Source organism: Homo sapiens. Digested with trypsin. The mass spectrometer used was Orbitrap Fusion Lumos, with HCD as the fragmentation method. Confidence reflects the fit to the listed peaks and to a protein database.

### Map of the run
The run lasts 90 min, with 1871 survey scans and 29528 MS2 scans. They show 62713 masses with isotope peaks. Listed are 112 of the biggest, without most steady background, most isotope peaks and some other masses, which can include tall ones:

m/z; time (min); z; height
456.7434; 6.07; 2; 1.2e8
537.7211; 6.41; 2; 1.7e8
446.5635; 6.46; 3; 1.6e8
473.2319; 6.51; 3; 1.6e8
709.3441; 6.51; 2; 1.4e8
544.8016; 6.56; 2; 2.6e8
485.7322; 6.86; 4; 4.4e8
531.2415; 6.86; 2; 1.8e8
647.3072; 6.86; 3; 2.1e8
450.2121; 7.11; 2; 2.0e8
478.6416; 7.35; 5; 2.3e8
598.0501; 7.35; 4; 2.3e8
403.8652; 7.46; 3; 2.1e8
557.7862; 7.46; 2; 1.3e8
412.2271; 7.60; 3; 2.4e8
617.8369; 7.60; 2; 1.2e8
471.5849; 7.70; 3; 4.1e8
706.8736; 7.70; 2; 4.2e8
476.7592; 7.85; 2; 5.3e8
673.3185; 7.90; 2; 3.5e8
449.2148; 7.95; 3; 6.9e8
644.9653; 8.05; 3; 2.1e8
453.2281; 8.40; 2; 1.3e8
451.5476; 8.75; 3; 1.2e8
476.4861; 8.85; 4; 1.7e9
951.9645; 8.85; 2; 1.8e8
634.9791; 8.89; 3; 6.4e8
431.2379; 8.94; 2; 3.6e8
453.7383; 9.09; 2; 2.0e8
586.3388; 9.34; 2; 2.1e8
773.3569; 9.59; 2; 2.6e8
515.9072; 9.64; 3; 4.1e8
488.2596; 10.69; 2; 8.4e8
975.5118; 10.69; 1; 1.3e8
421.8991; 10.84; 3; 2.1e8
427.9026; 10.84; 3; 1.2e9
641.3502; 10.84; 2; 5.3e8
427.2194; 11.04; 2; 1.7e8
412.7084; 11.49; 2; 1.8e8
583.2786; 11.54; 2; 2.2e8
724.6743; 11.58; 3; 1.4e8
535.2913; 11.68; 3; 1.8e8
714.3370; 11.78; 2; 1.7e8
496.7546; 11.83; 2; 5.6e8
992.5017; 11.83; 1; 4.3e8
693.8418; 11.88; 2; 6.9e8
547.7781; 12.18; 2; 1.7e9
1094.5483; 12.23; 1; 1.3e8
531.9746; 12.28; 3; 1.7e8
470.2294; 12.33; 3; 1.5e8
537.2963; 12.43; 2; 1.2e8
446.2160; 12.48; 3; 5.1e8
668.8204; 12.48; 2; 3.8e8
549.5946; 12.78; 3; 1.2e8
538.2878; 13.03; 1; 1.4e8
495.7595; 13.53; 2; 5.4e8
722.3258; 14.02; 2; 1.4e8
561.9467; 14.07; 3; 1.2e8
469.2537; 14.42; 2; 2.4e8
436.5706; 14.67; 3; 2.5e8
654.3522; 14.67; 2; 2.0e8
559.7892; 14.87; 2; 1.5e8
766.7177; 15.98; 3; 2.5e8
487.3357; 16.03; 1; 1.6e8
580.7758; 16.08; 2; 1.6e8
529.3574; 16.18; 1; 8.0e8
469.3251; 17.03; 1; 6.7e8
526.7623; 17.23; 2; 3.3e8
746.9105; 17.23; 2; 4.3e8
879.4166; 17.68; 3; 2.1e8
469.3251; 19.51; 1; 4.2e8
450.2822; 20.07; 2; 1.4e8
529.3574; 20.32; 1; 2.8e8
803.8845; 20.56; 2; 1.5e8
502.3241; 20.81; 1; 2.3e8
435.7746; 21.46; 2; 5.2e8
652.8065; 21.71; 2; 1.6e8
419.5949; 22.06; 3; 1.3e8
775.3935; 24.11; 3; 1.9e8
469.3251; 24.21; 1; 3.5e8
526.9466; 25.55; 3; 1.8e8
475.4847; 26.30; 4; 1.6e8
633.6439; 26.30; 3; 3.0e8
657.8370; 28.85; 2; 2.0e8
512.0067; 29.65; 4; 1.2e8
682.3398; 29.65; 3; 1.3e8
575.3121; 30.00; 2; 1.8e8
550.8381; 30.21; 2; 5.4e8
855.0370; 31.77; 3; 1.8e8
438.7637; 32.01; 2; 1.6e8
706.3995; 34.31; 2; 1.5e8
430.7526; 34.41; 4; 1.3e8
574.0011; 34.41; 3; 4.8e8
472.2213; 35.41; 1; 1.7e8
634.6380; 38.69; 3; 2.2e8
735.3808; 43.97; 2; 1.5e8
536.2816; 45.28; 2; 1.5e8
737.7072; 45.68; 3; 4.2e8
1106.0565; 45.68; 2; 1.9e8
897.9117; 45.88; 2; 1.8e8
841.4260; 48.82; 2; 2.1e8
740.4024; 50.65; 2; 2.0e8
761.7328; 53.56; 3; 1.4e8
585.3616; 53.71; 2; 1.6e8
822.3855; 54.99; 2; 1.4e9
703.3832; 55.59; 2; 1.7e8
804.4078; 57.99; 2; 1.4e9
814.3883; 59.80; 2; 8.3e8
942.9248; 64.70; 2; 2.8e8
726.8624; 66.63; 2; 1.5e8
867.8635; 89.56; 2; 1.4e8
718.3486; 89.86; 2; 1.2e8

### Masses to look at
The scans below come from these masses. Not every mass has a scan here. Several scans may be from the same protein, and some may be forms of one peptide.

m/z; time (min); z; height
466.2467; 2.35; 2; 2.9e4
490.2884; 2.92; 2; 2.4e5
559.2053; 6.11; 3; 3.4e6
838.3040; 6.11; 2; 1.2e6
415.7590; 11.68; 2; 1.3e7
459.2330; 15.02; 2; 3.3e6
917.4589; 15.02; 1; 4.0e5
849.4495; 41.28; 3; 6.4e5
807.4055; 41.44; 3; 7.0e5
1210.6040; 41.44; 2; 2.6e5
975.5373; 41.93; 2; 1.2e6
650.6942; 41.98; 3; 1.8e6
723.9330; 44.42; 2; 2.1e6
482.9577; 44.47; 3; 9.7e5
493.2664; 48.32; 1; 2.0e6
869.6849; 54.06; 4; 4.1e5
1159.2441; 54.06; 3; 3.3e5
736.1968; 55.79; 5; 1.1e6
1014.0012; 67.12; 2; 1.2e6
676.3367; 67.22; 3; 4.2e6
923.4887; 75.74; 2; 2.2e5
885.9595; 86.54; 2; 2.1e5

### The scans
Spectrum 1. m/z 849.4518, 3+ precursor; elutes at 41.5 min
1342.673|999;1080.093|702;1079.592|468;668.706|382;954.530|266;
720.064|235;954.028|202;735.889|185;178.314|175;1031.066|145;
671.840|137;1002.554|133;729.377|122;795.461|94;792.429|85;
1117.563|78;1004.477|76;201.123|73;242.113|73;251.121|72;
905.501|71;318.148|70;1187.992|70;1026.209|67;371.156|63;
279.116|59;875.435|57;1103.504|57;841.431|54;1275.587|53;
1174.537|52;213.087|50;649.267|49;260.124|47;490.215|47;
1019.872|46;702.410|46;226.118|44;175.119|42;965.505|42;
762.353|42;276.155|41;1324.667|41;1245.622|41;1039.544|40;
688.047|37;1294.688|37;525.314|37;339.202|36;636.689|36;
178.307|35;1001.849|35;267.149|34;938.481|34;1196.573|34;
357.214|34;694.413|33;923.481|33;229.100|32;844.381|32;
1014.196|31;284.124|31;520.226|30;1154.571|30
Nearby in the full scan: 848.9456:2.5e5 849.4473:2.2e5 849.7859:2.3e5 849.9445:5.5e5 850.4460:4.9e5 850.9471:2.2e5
Annotation: 175.119 = y1 +R; 525.314 = y10++; 702.410 = y14++; 795.461 = y16++ +SV; 905.501 = y18++ +GY; 954.028 = y19++ +P; 1002.554 = y20++ +P; 1031.066 = y21++ +G; 1079.592 = y22++ +P; 260.124 = b3 +SAT; 242.113 = b3-H2O; 371.156 = b4-H2O; 284.124 = int(EPG); 954.530 = y19++ isotope; 1080.093 = y22++ isotope
Top candidate: SATEPGPPGYSVSPAVPGRSPGLPIR, good, 90%
Source protein: Hepatic and glial cell adhesion molecule (HEPACAM, Q14CZ8)
Probably co-isolated: DIKPQLELIEDEEK (2+, m/z 849.94): 276.155 = y2; 357.214 = b3; 520.226 = y4; 649.267 = y5; 762.353 = y6; 875.435 = y7; 1004.477 = y8; 1117.563 = y9; 1245.622 = y10; 1294.688 = b11; 1342.673 = y11

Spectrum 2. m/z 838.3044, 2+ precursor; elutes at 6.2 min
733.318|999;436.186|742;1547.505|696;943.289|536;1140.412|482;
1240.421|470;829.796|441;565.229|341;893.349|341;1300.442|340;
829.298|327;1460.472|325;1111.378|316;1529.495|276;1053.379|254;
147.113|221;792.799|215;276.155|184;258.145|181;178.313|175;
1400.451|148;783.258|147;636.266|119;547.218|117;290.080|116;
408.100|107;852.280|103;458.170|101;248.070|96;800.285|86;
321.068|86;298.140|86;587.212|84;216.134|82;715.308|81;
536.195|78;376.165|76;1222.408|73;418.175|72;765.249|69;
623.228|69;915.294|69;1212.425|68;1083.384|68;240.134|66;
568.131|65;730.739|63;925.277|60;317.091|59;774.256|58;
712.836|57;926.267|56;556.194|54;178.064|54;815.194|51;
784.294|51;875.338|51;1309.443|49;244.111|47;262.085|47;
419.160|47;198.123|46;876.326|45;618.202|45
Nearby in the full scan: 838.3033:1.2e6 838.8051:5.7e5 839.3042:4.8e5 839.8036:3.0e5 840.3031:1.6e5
Annotation: 147.113 = y1 +K; 276.155 = y2 +E; 436.186 = y3 +C[Carbamidomethyl]; 565.229 = y4 +E; 636.266 = y5 +A; 733.318 = y6 +P; 893.349 = y7 +C[Carbamidomethyl]; 1053.379 = y8 +C[Carbamidomethyl]; 1140.412 = y9 +S; 1300.442 = y10 +C[Carbamidomethyl]; 1460.472 = y11 +C[Carbamidomethyl]; 730.739 = y11++; 1547.505 = y12 +S; 774.256 = y12++; 216.134 = b2 +KS; 376.165 = b3 +C[Carbamidomethyl]; 536.195 = b4 +C[Carbamidomethyl]; 623.228 = b5 +S; 783.258 = b6 +C[Carbamidomethyl]; 943.289 = b7 +C[Carbamidomethyl]; 1111.378 = b9 +PA; 556.194 = b9++; 1240.421 = b10 +E; 1400.451 = b11 +C[Carbamidomethyl]; 1529.495 = b12 +E; 765.249 = b12++; 258.145 = y2-H2O; 418.175 = y3-H2O; 419.160 = y3-NH3; 547.218 = y4-H2O; 715.308 = y6-H2O; 875.338 = y7-H2O; 876.326 = y7-NH3; 198.123 = b2-H2O; 925.277 = b7-H2O; 926.267 = b7-NH3; 1222.408 = b10-H2O; 915.294 = a7; 1083.384 = a9; 1212.425 = a10; 829.298 = precursor-H2O++; 829.796 = precursor-NH3++; 248.070 = int(SC[Carbamidomethyl]); 262.085 = int(EC[Carbamidomethyl]-CO); 290.080 = int(EC[Carbamidomethyl]); 298.140 = int(PAE); 321.068 = int(C[Carbamidomethyl]C[Carbamidomethyl]); 408.100 = int(SC[Carbamidomethyl]C[Carbamidomethyl]); 458.170 = int(C[Carbamidomethyl]PAE); 568.131 = int(C[Carbamidomethyl]C[Carbamidomethyl]SC[Carbamidomethyl]); 587.212 = int(PAEC[Carbamidomethyl]E)
Top candidate: KSC[Carbamidomethyl]C[Carbamidomethyl]SC[Carbamidomethyl]C[Carbamidomethyl]PAEC[Carbamidomethyl]EK, firm, 99%
Source protein: Metallothionein-3 (MT3, P25713)

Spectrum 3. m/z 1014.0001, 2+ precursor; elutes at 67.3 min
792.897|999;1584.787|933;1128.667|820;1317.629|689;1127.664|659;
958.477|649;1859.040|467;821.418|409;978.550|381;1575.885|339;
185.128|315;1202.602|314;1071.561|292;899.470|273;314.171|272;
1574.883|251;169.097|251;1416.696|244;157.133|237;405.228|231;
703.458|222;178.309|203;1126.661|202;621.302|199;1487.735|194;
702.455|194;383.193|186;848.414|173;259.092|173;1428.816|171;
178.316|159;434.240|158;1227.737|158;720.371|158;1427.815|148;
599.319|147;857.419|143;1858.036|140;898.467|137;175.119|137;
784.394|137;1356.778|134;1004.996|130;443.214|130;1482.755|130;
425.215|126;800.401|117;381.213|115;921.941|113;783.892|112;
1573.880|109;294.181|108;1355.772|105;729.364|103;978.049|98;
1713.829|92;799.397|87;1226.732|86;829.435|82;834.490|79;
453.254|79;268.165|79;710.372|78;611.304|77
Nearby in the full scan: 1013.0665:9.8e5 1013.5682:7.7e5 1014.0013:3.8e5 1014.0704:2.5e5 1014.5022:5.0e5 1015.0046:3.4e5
Annotation: 175.119 = y1 +R; 405.228 = y3 +MV; 621.302 = y5 +TD; 720.371 = y6 +V; 821.418 = y7 +T; 958.477 = y8 +H; 1071.561 = y9 +L; 1202.602 = y10 +M; 1317.629 = y11 +D; 1416.696 = y12 +V; 1487.735 = y13 +A; 1584.787 = y14 +P; 792.897 = y14++; 1713.829 = y15 +E; 857.419 = y15++; 921.941 = y16++ +E; 185.128 = b2 +AL; 314.171 = b3 +E; 443.214 = b4 +E; 611.304 = b6 +PA; 710.372 = b7 +V; 783.892 = y14-H2O++; 848.414 = y15-H2O++; 157.133 = a2; 1004.996 = precursor-H2O++; 259.092 = int(EE); 268.165 = int(PAV); 383.193 = int(PAVD); 784.394 = y14-H2O++ isotope
Top candidate: ALEEPAVDMLHTVTDMVR, firm, 99%
Source protein: Interferon-induced GTP-binding protein Mx1 (MX1, P20591)
Probably co-isolated: APPSVFAEVPQAQPVLVFK (2+, m/z 1012.57): 169.097 = b2; 294.181 = y2; 599.319 = b6; 702.455 = y6; 799.397 = b8; 898.467 = b9; 1126.661 = y10

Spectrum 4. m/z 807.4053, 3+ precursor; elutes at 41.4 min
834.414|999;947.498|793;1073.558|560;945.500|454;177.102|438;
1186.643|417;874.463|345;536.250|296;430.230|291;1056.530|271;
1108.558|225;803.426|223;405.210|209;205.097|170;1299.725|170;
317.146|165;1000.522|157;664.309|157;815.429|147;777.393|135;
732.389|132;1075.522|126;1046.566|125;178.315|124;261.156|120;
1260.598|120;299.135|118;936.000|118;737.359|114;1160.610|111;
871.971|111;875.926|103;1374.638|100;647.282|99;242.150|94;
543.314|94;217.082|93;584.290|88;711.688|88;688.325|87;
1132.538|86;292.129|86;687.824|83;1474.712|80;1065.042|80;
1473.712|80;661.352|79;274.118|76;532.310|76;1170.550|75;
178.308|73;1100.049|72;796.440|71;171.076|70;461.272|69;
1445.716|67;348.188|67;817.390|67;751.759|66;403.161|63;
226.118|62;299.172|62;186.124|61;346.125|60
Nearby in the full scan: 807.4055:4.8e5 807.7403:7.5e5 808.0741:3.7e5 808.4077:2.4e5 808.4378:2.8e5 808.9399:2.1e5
Annotation: 261.156 = y2 +NK; 348.188 = y3 +S; 405.210 = y4 +G; 536.250 = y5 +M; 664.309 = y6 +Q; 777.393 = y7 +L; 834.414 = y8 +G; 947.498 = y9 +I; 1046.566 = y10 +V; 1160.610 = y11 +N; 815.429 = y15++; 871.971 = y16++ +L; 936.000 = y17++ +Q; 1000.522 = y18++ +E; 1065.042 = y19++ +E; 1108.558 = y20++ +S; 205.097 = b2 +GF; 292.129 = b3 +S; 1075.522 = b9; 1132.538 = b10 +G; 1260.598 = b11 +Q; 1374.638 = b12 +N; 687.824 = b12++; 1473.712 = b13 +V; 737.359 = b13++; 647.282 = y6-NH3; 817.390 = y8-NH3; 1056.530 = y19-NH3++; 1100.049 = y20-NH3++; 274.118 = b3-H2O; 403.161 = b4-H2O; 177.102 = a2; 1445.716 = a13; 217.082 = int(SE); 242.150 = int(QL); 299.172 = int(GLQ); 346.125 = int(SEE); 688.325 = b12++ isotope; 1474.712 = b13 isotope
Top candidate: GFSEEQLRQGQNVIGLQMGSNK, firm, 99%
Source protein: Transgelin-3 (TAGLN3, Q9UI15)

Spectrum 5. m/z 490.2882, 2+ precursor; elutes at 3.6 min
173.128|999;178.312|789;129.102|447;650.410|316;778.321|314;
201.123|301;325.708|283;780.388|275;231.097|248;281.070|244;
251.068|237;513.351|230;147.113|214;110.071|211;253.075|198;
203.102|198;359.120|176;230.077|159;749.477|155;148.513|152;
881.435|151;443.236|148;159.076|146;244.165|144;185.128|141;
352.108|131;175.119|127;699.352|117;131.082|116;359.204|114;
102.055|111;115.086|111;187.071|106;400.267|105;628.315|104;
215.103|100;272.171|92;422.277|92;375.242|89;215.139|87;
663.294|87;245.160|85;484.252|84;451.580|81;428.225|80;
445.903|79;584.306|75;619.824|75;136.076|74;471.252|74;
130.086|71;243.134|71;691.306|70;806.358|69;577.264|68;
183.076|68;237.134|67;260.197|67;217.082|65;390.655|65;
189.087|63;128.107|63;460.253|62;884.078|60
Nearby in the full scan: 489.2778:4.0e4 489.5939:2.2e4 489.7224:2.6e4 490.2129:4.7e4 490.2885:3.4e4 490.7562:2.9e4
Annotation: 147.113 = y1 +K; 244.165 = y2 +P; 400.267 = y3 +R; 513.351 = y4 +I; 650.410 = y5 +H; 325.708 = y5++; 749.477 = y6 +V; 375.242 = y6++; 231.097 = b2 +TE; 129.102 = y1-H2O; 130.086 = y1-NH3; 203.102 = a2; 102.055 = imm E; 110.071 = imm H
Top candidate: TEVHIRPK, firm, 99%
Source protein: Cytosol aminopeptidase (LAP3, P28838)

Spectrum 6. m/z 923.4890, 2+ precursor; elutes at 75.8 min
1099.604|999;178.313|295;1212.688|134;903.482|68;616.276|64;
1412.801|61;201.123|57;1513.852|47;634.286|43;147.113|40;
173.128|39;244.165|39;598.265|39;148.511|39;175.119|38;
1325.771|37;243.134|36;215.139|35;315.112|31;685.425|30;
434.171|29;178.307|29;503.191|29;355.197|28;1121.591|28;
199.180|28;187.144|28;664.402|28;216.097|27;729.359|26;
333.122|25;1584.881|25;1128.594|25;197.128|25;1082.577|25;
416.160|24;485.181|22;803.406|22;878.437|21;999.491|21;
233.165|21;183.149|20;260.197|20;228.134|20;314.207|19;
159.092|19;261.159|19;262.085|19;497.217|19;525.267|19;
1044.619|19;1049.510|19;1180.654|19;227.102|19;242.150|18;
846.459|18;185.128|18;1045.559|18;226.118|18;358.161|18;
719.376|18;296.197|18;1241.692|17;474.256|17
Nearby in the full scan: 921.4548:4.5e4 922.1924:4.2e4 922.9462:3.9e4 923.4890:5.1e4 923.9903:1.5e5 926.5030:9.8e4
Annotation: 175.119 = y1 +R; 846.459 = y6; 903.482 = y7 +G; 1099.604 = y9 +PV; 1212.688 = y10 +I; 1325.771 = y11 +L; 1412.801 = y12 +S; 1513.852 = y13 +T; 1584.881 = y14 +A; 262.085 = b2 +C[Carbamidomethyl]T; 333.122 = b3 +A; 434.171 = b4 +T; 634.286 = b6 +SL; 1082.577 = y9-NH3; 315.112 = b3-H2O; 416.160 = b4-H2O; 503.191 = b5-H2O; 616.276 = b6-H2O; 729.359 = b7-H2O; 173.128 = int(SL-CO); 197.128 = int(PV); 201.123 = int(SL); 242.150 = int(IQ); 296.197 = int(SLI-H2O); 314.207 = int(SLI); 159.092 = imm W
Top candidate: C[Carbamidomethyl]TATSLIPVGPIQWFR, firm, 99%
Source protein: Tyrosine-protein phosphatase non-receptor type substrate 1 (SIRPA, P78324)

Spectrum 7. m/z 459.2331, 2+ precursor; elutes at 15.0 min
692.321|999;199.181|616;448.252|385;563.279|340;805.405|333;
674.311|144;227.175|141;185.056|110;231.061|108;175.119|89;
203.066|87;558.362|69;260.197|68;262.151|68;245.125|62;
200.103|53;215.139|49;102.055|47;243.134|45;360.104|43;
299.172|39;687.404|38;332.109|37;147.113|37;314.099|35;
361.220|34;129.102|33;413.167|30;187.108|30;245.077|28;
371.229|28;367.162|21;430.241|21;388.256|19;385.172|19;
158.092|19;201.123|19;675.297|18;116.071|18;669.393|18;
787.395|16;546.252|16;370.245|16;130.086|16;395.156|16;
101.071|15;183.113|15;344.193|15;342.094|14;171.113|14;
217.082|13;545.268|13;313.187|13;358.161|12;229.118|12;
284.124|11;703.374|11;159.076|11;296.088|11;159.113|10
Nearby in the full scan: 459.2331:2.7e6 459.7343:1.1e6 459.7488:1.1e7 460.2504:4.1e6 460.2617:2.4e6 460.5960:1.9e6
Annotation: 147.113 = y1 +K; 260.197 = y2 +L; 388.256 = y3 +Q; 558.362 = y5 +VA; 687.404 = y6 +E; 231.061 = b2 +DD; 360.104 = b3 +E; 129.102 = y1-H2O; 130.086 = y1-NH3; 370.245 = y3-H2O; 371.229 = y3-NH3; 669.393 = y6-H2O; 342.094 = b3-H2O; 203.066 = a2; 332.109 = a3; 101.071 = imm Q; 102.055 = imm E
Top candidate: DDEVAQLK, good, 90%
Source protein: L-lactate dehydrogenase B chain (LDHB, P07195)
Probably co-isolated: LLEDSVSR (2+, m/z 459.75): 175.119 = y1; 227.175 = b2; 262.151 = y2; 361.220 = y3; 448.252 = y4; 563.279 = y5; 692.321 = y6; 805.405 = y7

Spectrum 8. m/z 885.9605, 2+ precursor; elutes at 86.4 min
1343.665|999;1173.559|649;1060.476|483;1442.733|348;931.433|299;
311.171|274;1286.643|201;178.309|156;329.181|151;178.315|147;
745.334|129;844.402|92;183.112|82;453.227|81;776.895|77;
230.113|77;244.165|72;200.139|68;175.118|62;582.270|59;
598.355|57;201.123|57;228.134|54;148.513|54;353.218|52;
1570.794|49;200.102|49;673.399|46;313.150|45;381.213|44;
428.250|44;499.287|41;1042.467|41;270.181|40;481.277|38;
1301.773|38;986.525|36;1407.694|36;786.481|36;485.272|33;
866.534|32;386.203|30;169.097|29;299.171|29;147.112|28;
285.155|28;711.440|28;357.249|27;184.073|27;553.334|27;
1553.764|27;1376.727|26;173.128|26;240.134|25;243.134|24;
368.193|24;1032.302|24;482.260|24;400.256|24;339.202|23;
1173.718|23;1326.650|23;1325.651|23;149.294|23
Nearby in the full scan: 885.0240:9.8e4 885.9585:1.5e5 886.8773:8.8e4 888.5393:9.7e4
Annotation: 175.118 = y1 +R; 453.227 = y3 +MF; 582.270 = y4 +E; 745.334 = y5 +Y; 844.402 = y6 +V; 931.433 = y7 +S; 1060.476 = y8 +E; 1173.559 = y9 +L; 1286.643 = y10 +L; 1343.665 = y11 +G; 1442.733 = y12 +V; 1570.794 = y13 +Q; 201.123 = b2 +VT; 329.181 = b3 +Q; 428.250 = b4 +V; 485.272 = b5 +G; 598.355 = b6 +L; 711.440 = b7 +L; 1042.467 = y8-H2O; 1325.651 = y11-H2O; 1326.650 = y11-NH3; 1553.764 = y13-NH3; 776.895 = y13-H2O++; 183.112 = b2-H2O; 311.171 = b3-H2O; 173.128 = a2; 400.256 = a4; 200.139 = int(QV-CO); 228.134 = int(QV); 230.113 = int(TQ); 243.134 = int(LE); 270.181 = int(VGL); 285.155 = int(QVG); 386.203 = int(TQVG)
Top candidate: VTQVGLLESVYEMFR, firm, 99%
Source protein: DNA-dependent protein kinase catalytic subunit (PRKDC, P78527)

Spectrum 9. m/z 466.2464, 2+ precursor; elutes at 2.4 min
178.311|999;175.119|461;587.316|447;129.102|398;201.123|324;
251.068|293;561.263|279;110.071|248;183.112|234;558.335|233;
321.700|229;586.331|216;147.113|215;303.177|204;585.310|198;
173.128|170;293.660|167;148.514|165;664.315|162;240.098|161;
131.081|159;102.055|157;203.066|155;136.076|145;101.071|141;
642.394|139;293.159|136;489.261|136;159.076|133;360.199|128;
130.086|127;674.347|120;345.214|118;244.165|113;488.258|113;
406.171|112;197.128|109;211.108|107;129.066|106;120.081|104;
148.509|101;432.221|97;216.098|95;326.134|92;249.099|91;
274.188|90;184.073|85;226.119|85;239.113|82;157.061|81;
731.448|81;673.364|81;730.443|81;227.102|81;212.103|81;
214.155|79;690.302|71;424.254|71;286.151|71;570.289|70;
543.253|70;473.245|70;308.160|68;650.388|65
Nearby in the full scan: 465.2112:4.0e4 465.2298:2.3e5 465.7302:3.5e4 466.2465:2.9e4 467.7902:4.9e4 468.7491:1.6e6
Annotation: 175.119 = y1 +R; 303.177 = y2 +Q; 432.221 = y3 +E; 561.263 = y4 +E; 674.347 = y5 +L; 286.151 = y2-NH3; 543.253 = y4-H2O; 101.071 = imm Q; 102.055 = imm E
Top candidate: KELEEQR, good, 90%
Source protein: Pre-mRNA-splicing factor SLU7 (SLU7, O95391)

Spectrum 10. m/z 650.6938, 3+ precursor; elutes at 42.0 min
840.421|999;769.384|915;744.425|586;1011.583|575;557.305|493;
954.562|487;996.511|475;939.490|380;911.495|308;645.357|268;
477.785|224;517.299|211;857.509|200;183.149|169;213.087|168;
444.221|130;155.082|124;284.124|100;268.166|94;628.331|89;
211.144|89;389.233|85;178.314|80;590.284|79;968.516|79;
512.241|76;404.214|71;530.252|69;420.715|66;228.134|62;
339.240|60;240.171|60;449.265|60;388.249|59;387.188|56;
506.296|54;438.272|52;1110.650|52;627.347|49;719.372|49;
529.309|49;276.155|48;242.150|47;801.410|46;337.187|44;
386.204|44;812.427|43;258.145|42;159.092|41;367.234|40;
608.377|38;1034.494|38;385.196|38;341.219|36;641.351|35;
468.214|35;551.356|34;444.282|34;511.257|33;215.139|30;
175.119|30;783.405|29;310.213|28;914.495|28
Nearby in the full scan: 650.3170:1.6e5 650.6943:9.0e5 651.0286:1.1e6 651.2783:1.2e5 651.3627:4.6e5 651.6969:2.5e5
Annotation: 276.155 = y2 +EK; 404.214 = y3 +Q; 517.299 = y4 +L; 645.357 = y5 +Q; 744.425 = y6 +V; 857.509 = y7 +I; 954.562 = y8 +P; 477.785 = y8++; 1011.583 = y9 +G; 506.296 = y9++; 1110.650 = y10 +V; 444.221 = b4; 557.305 = b5 +L; 769.384 = b7 +PD; 385.196 = b7++; 840.421 = b8 +A; 420.715 = b8++; 939.490 = b9 +V; 996.511 = b10 +G; 258.145 = y2-H2O; 386.204 = y3-H2O; 387.188 = y3-NH3; 627.347 = y5-H2O; 628.331 = y5-NH3; 529.309 = a5; 812.427 = a8; 911.495 = a9; 968.516 = a10; 155.082 = int(GP); 183.149 = int(LP-CO); 211.144 = int(LP); 213.087 = int(PD); 228.134 = int(VQ); 242.150 = int(QL); 268.166 = int(GPI); 284.124 = int(PDA); 310.213 = int(PIV); 341.219 = int(IVQ); 367.234 = int(VGPI); 438.272 = int(PIVQ); 551.356 = int(PIVQL)
Top candidate: RSAELPDAVGPIVQLQEK, firm, 99%
Source protein: KH domain-containing RNA-binding protein QKI (QKI, Q96PU8)

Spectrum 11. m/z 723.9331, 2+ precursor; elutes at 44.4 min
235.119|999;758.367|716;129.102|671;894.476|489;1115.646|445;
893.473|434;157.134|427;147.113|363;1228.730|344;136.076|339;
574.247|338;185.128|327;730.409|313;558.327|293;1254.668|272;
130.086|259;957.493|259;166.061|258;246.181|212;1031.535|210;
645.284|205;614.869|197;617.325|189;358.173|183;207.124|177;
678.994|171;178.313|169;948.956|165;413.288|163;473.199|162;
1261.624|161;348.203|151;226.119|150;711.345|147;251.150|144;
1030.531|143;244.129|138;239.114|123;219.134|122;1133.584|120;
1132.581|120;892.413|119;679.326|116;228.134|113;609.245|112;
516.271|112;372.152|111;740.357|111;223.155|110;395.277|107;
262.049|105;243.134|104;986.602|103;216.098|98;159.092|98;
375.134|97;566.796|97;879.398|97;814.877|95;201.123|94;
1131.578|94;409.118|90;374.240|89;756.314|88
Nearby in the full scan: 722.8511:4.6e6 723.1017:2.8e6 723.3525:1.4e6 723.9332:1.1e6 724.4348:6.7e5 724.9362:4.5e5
Annotation: 219.134 = y2 +LS; 413.288 = b4; 986.602 = b9; 1115.646 = b10 +E; 558.327 = b10++; 1228.730 = b11 +L; 614.869 = b11++; 201.123 = y2-H2O; 395.277 = b4-H2O; 136.076 = imm Y
Top candidate: KGKVPVTYLELLS, good, 90%
Source protein: Endophilin-B2 (SH3GLB2, Q9NR46)

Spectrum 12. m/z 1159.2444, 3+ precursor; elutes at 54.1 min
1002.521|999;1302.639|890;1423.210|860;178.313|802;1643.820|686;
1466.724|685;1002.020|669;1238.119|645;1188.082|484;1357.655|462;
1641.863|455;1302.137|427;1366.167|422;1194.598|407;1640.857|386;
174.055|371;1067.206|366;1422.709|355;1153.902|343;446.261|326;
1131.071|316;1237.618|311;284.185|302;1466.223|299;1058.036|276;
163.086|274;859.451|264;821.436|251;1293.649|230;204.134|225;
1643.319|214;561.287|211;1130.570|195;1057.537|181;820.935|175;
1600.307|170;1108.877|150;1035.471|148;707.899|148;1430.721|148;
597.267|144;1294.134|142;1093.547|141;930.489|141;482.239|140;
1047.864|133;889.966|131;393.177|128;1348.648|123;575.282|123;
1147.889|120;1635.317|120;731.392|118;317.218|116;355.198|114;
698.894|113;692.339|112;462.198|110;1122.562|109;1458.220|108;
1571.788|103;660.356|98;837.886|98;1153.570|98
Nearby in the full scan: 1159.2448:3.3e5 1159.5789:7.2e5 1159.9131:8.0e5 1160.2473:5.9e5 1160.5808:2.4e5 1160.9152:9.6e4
Annotation: 204.134 = y2 +GK; 317.218 = y3 +L; 446.261 = y4 +E; 561.287 = y5 +D; 660.356 = y6 +V; 731.392 = y7 +A; 859.451 = y9 +GA; 930.489 = y10 +A; 1093.547 = y11 +Y; 1194.598 = y12 +T; 1430.721 = y14 +HV; 1640.857 = y16 +PL; 820.935 = y16++; 1002.020 = y19++ +PQH; 1130.570 = y21++ +EQ; 1188.082 = y22++ +D; 1237.618 = y23++ +V; 1302.137 = y24++ +E; 1366.167 = y25++ +Q; 1422.709 = y26++ +L; 1466.223 = y27++ +S; 1047.864 = y29+++ +PL; 1643.319 = y31++ +SG; 1458.220 = b27++; 1057.537 = y20-NH3++; 1357.655 = y25-NH3++; 163.086 = a1; 1153.570 = precursor-NH3+++; 355.198 = int(SGPL); 393.177 = int(TYAG); 821.436 = y16++ isotope; 1002.521 = y19++ isotope; 1058.036 = y20-NH3++ isotope; 1131.071 = y21++ isotope; 1153.902 = precursor-NH3+++ isotope; 1238.119 = y23++ isotope; 1302.639 = y24++ isotope; 1423.210 = y26++ isotope; 1466.724 = y27++ isotope; 1641.863 = y16 isotope; 1643.820 = y31++ isotope
Top candidate: W[Trp->Kynurenin]SGPLSLQEVDEQPQHPLHVTYAGAAVDELGK, good, 90%
Source protein: Phosphatidylethanolamine-binding protein 1 (PEBP1, P30086)

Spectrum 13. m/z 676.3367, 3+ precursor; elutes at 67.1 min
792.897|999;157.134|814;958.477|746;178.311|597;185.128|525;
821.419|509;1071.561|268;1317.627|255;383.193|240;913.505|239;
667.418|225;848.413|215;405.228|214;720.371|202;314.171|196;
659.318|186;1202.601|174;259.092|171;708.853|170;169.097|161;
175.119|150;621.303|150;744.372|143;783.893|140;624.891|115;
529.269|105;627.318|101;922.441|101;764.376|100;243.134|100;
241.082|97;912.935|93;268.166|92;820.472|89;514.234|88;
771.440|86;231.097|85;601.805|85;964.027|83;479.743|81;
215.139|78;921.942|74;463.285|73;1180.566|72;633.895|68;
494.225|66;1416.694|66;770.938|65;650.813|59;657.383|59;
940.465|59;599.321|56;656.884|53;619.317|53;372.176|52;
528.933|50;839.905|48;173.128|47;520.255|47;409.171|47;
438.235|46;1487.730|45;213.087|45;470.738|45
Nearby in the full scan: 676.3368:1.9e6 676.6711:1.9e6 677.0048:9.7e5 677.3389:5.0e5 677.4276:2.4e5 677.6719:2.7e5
The same neutral mass as scan 3, in a different charge state and at about the same time. The peaks in common include that scan's y8, y9, y10, y11, y12, y13, y14++ and y16++.
Annotation: 175.119 = y1 +R; 405.228 = y3 +MV; 520.255 = y4 +D; 621.303 = y5 +T; 720.371 = y6 +V; 821.419 = y7 +T; 958.477 = y8 +H; 479.743 = y8++; 1071.561 = y9 +L; 1202.601 = y10 +M; 601.805 = y10++; 1317.627 = y11 +D; 659.318 = y11++; 1416.694 = y12 +V; 708.853 = y12++; 1487.730 = y13 +A; 744.372 = y13++; 792.897 = y14++ +P; 921.942 = y16++ +EE; 185.128 = b2 +AL; 314.171 = b3 +E; 940.465 = y8-H2O; 470.738 = y8-H2O++; 783.893 = y14-H2O++; 848.413 = y15-H2O++; 912.935 = y16-H2O++; 157.134 = a2; 169.097 = int(PA); 215.139 = int(LE-CO); 231.097 = int(EE-CO); 241.082 = int(EE-H2O); 243.134 = int(LE); 259.092 = int(EE); 268.166 = int(PAV); 372.176 = int(LEE); 383.193 = int(PAVD); 514.234 = int(PAVDM); 627.318 = int(PAVDML); 922.441 = y16++ isotope
Top candidate: ALEEPAVDMLHTVTDMVR, firm, 99%
Source protein: Interferon-induced GTP-binding protein Mx1 (MX1, P20591)

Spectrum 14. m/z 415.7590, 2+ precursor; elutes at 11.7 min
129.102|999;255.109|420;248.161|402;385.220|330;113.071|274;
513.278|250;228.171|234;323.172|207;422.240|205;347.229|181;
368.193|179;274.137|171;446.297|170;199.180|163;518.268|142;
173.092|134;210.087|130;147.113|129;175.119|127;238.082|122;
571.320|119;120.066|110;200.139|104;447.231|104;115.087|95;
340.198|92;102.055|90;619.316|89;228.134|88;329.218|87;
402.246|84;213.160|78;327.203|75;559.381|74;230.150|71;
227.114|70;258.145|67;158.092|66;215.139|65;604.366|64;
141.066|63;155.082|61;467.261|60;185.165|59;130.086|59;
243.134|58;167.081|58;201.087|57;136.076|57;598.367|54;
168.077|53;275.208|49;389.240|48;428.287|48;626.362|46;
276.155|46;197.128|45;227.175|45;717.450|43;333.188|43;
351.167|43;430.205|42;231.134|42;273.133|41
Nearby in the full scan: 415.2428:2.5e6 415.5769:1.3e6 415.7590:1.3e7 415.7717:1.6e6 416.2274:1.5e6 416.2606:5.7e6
Annotation: 147.113 = y1 +K; 347.229 = y3 +LS; 446.297 = y4 +V; 559.381 = y5 +L; 385.220 = b3 +RDL; 129.102 = y1-H2O; 130.086 = y1-NH3; 329.218 = y3-H2O; 428.287 = y4-H2O; 215.139 = y4-NH3++; 255.109 = b2-NH3; 368.193 = b3-NH3; 467.261 = b4-NH3
Top candidate: RDLVLSK, good, 95%
Source protein: Uncharacterized protein C14orf93 (C14orf93, Q9H972)

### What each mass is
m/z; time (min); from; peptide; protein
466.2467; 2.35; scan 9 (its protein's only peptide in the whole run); KELEEQR; SLU7 (rests on one peptide)
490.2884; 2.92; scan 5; TEVHIRPK; LAP3
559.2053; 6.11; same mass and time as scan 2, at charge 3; KSC[Carbamidomethyl]C[Carbamidomethyl]SC[Carbamidomethyl]C[Carbamidomethyl]PAEC[Carbamidomethyl]EK; MT3
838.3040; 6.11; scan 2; KSC[Carbamidomethyl]C[Carbamidomethyl]SC[Carbamidomethyl]C[Carbamidomethyl]PAEC[Carbamidomethyl]EK; MT3
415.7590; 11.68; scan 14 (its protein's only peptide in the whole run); RDLVLSK; C14orf93 (rests on one peptide)
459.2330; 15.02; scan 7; DDEVAQLK; LDHB
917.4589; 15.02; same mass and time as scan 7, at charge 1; DDEVAQLK; LDHB
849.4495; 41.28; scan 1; SATEPGPPGYSVSPAVPGRSPGLPIR; HEPACAM
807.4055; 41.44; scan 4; GFSEEQLRQGQNVIGLQMGSNK; TAGLN3
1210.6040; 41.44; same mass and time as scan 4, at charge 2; GFSEEQLRQGQNVIGLQMGSNK; TAGLN3
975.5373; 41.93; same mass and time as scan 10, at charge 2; RSAELPDAVGPIVQLQEK; QKI
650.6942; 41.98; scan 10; RSAELPDAVGPIVQLQEK; QKI
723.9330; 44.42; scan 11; KGKVPVTYLELLS; SH3GLB2
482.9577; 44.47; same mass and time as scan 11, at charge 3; KGKVPVTYLELLS; SH3GLB2
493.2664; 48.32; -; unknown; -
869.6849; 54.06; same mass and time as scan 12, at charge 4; W[Trp->Kynurenin]SGPLSLQEVDEQPQHPLHVTYAGAAVDELGK; PEBP1
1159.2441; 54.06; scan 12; W[Trp->Kynurenin]SGPLSLQEVDEQPQHPLHVTYAGAAVDELGK; PEBP1
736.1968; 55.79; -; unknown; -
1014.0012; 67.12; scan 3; ALEEPAVDMLHTVTDMVR; MX1
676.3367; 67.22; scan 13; ALEEPAVDMLHTVTDMVR; MX1
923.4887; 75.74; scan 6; C[Carbamidomethyl]TATSLIPVGPIQWFR; SIRPA
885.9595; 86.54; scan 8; VTQVGLLESVYEMFR; PRKDC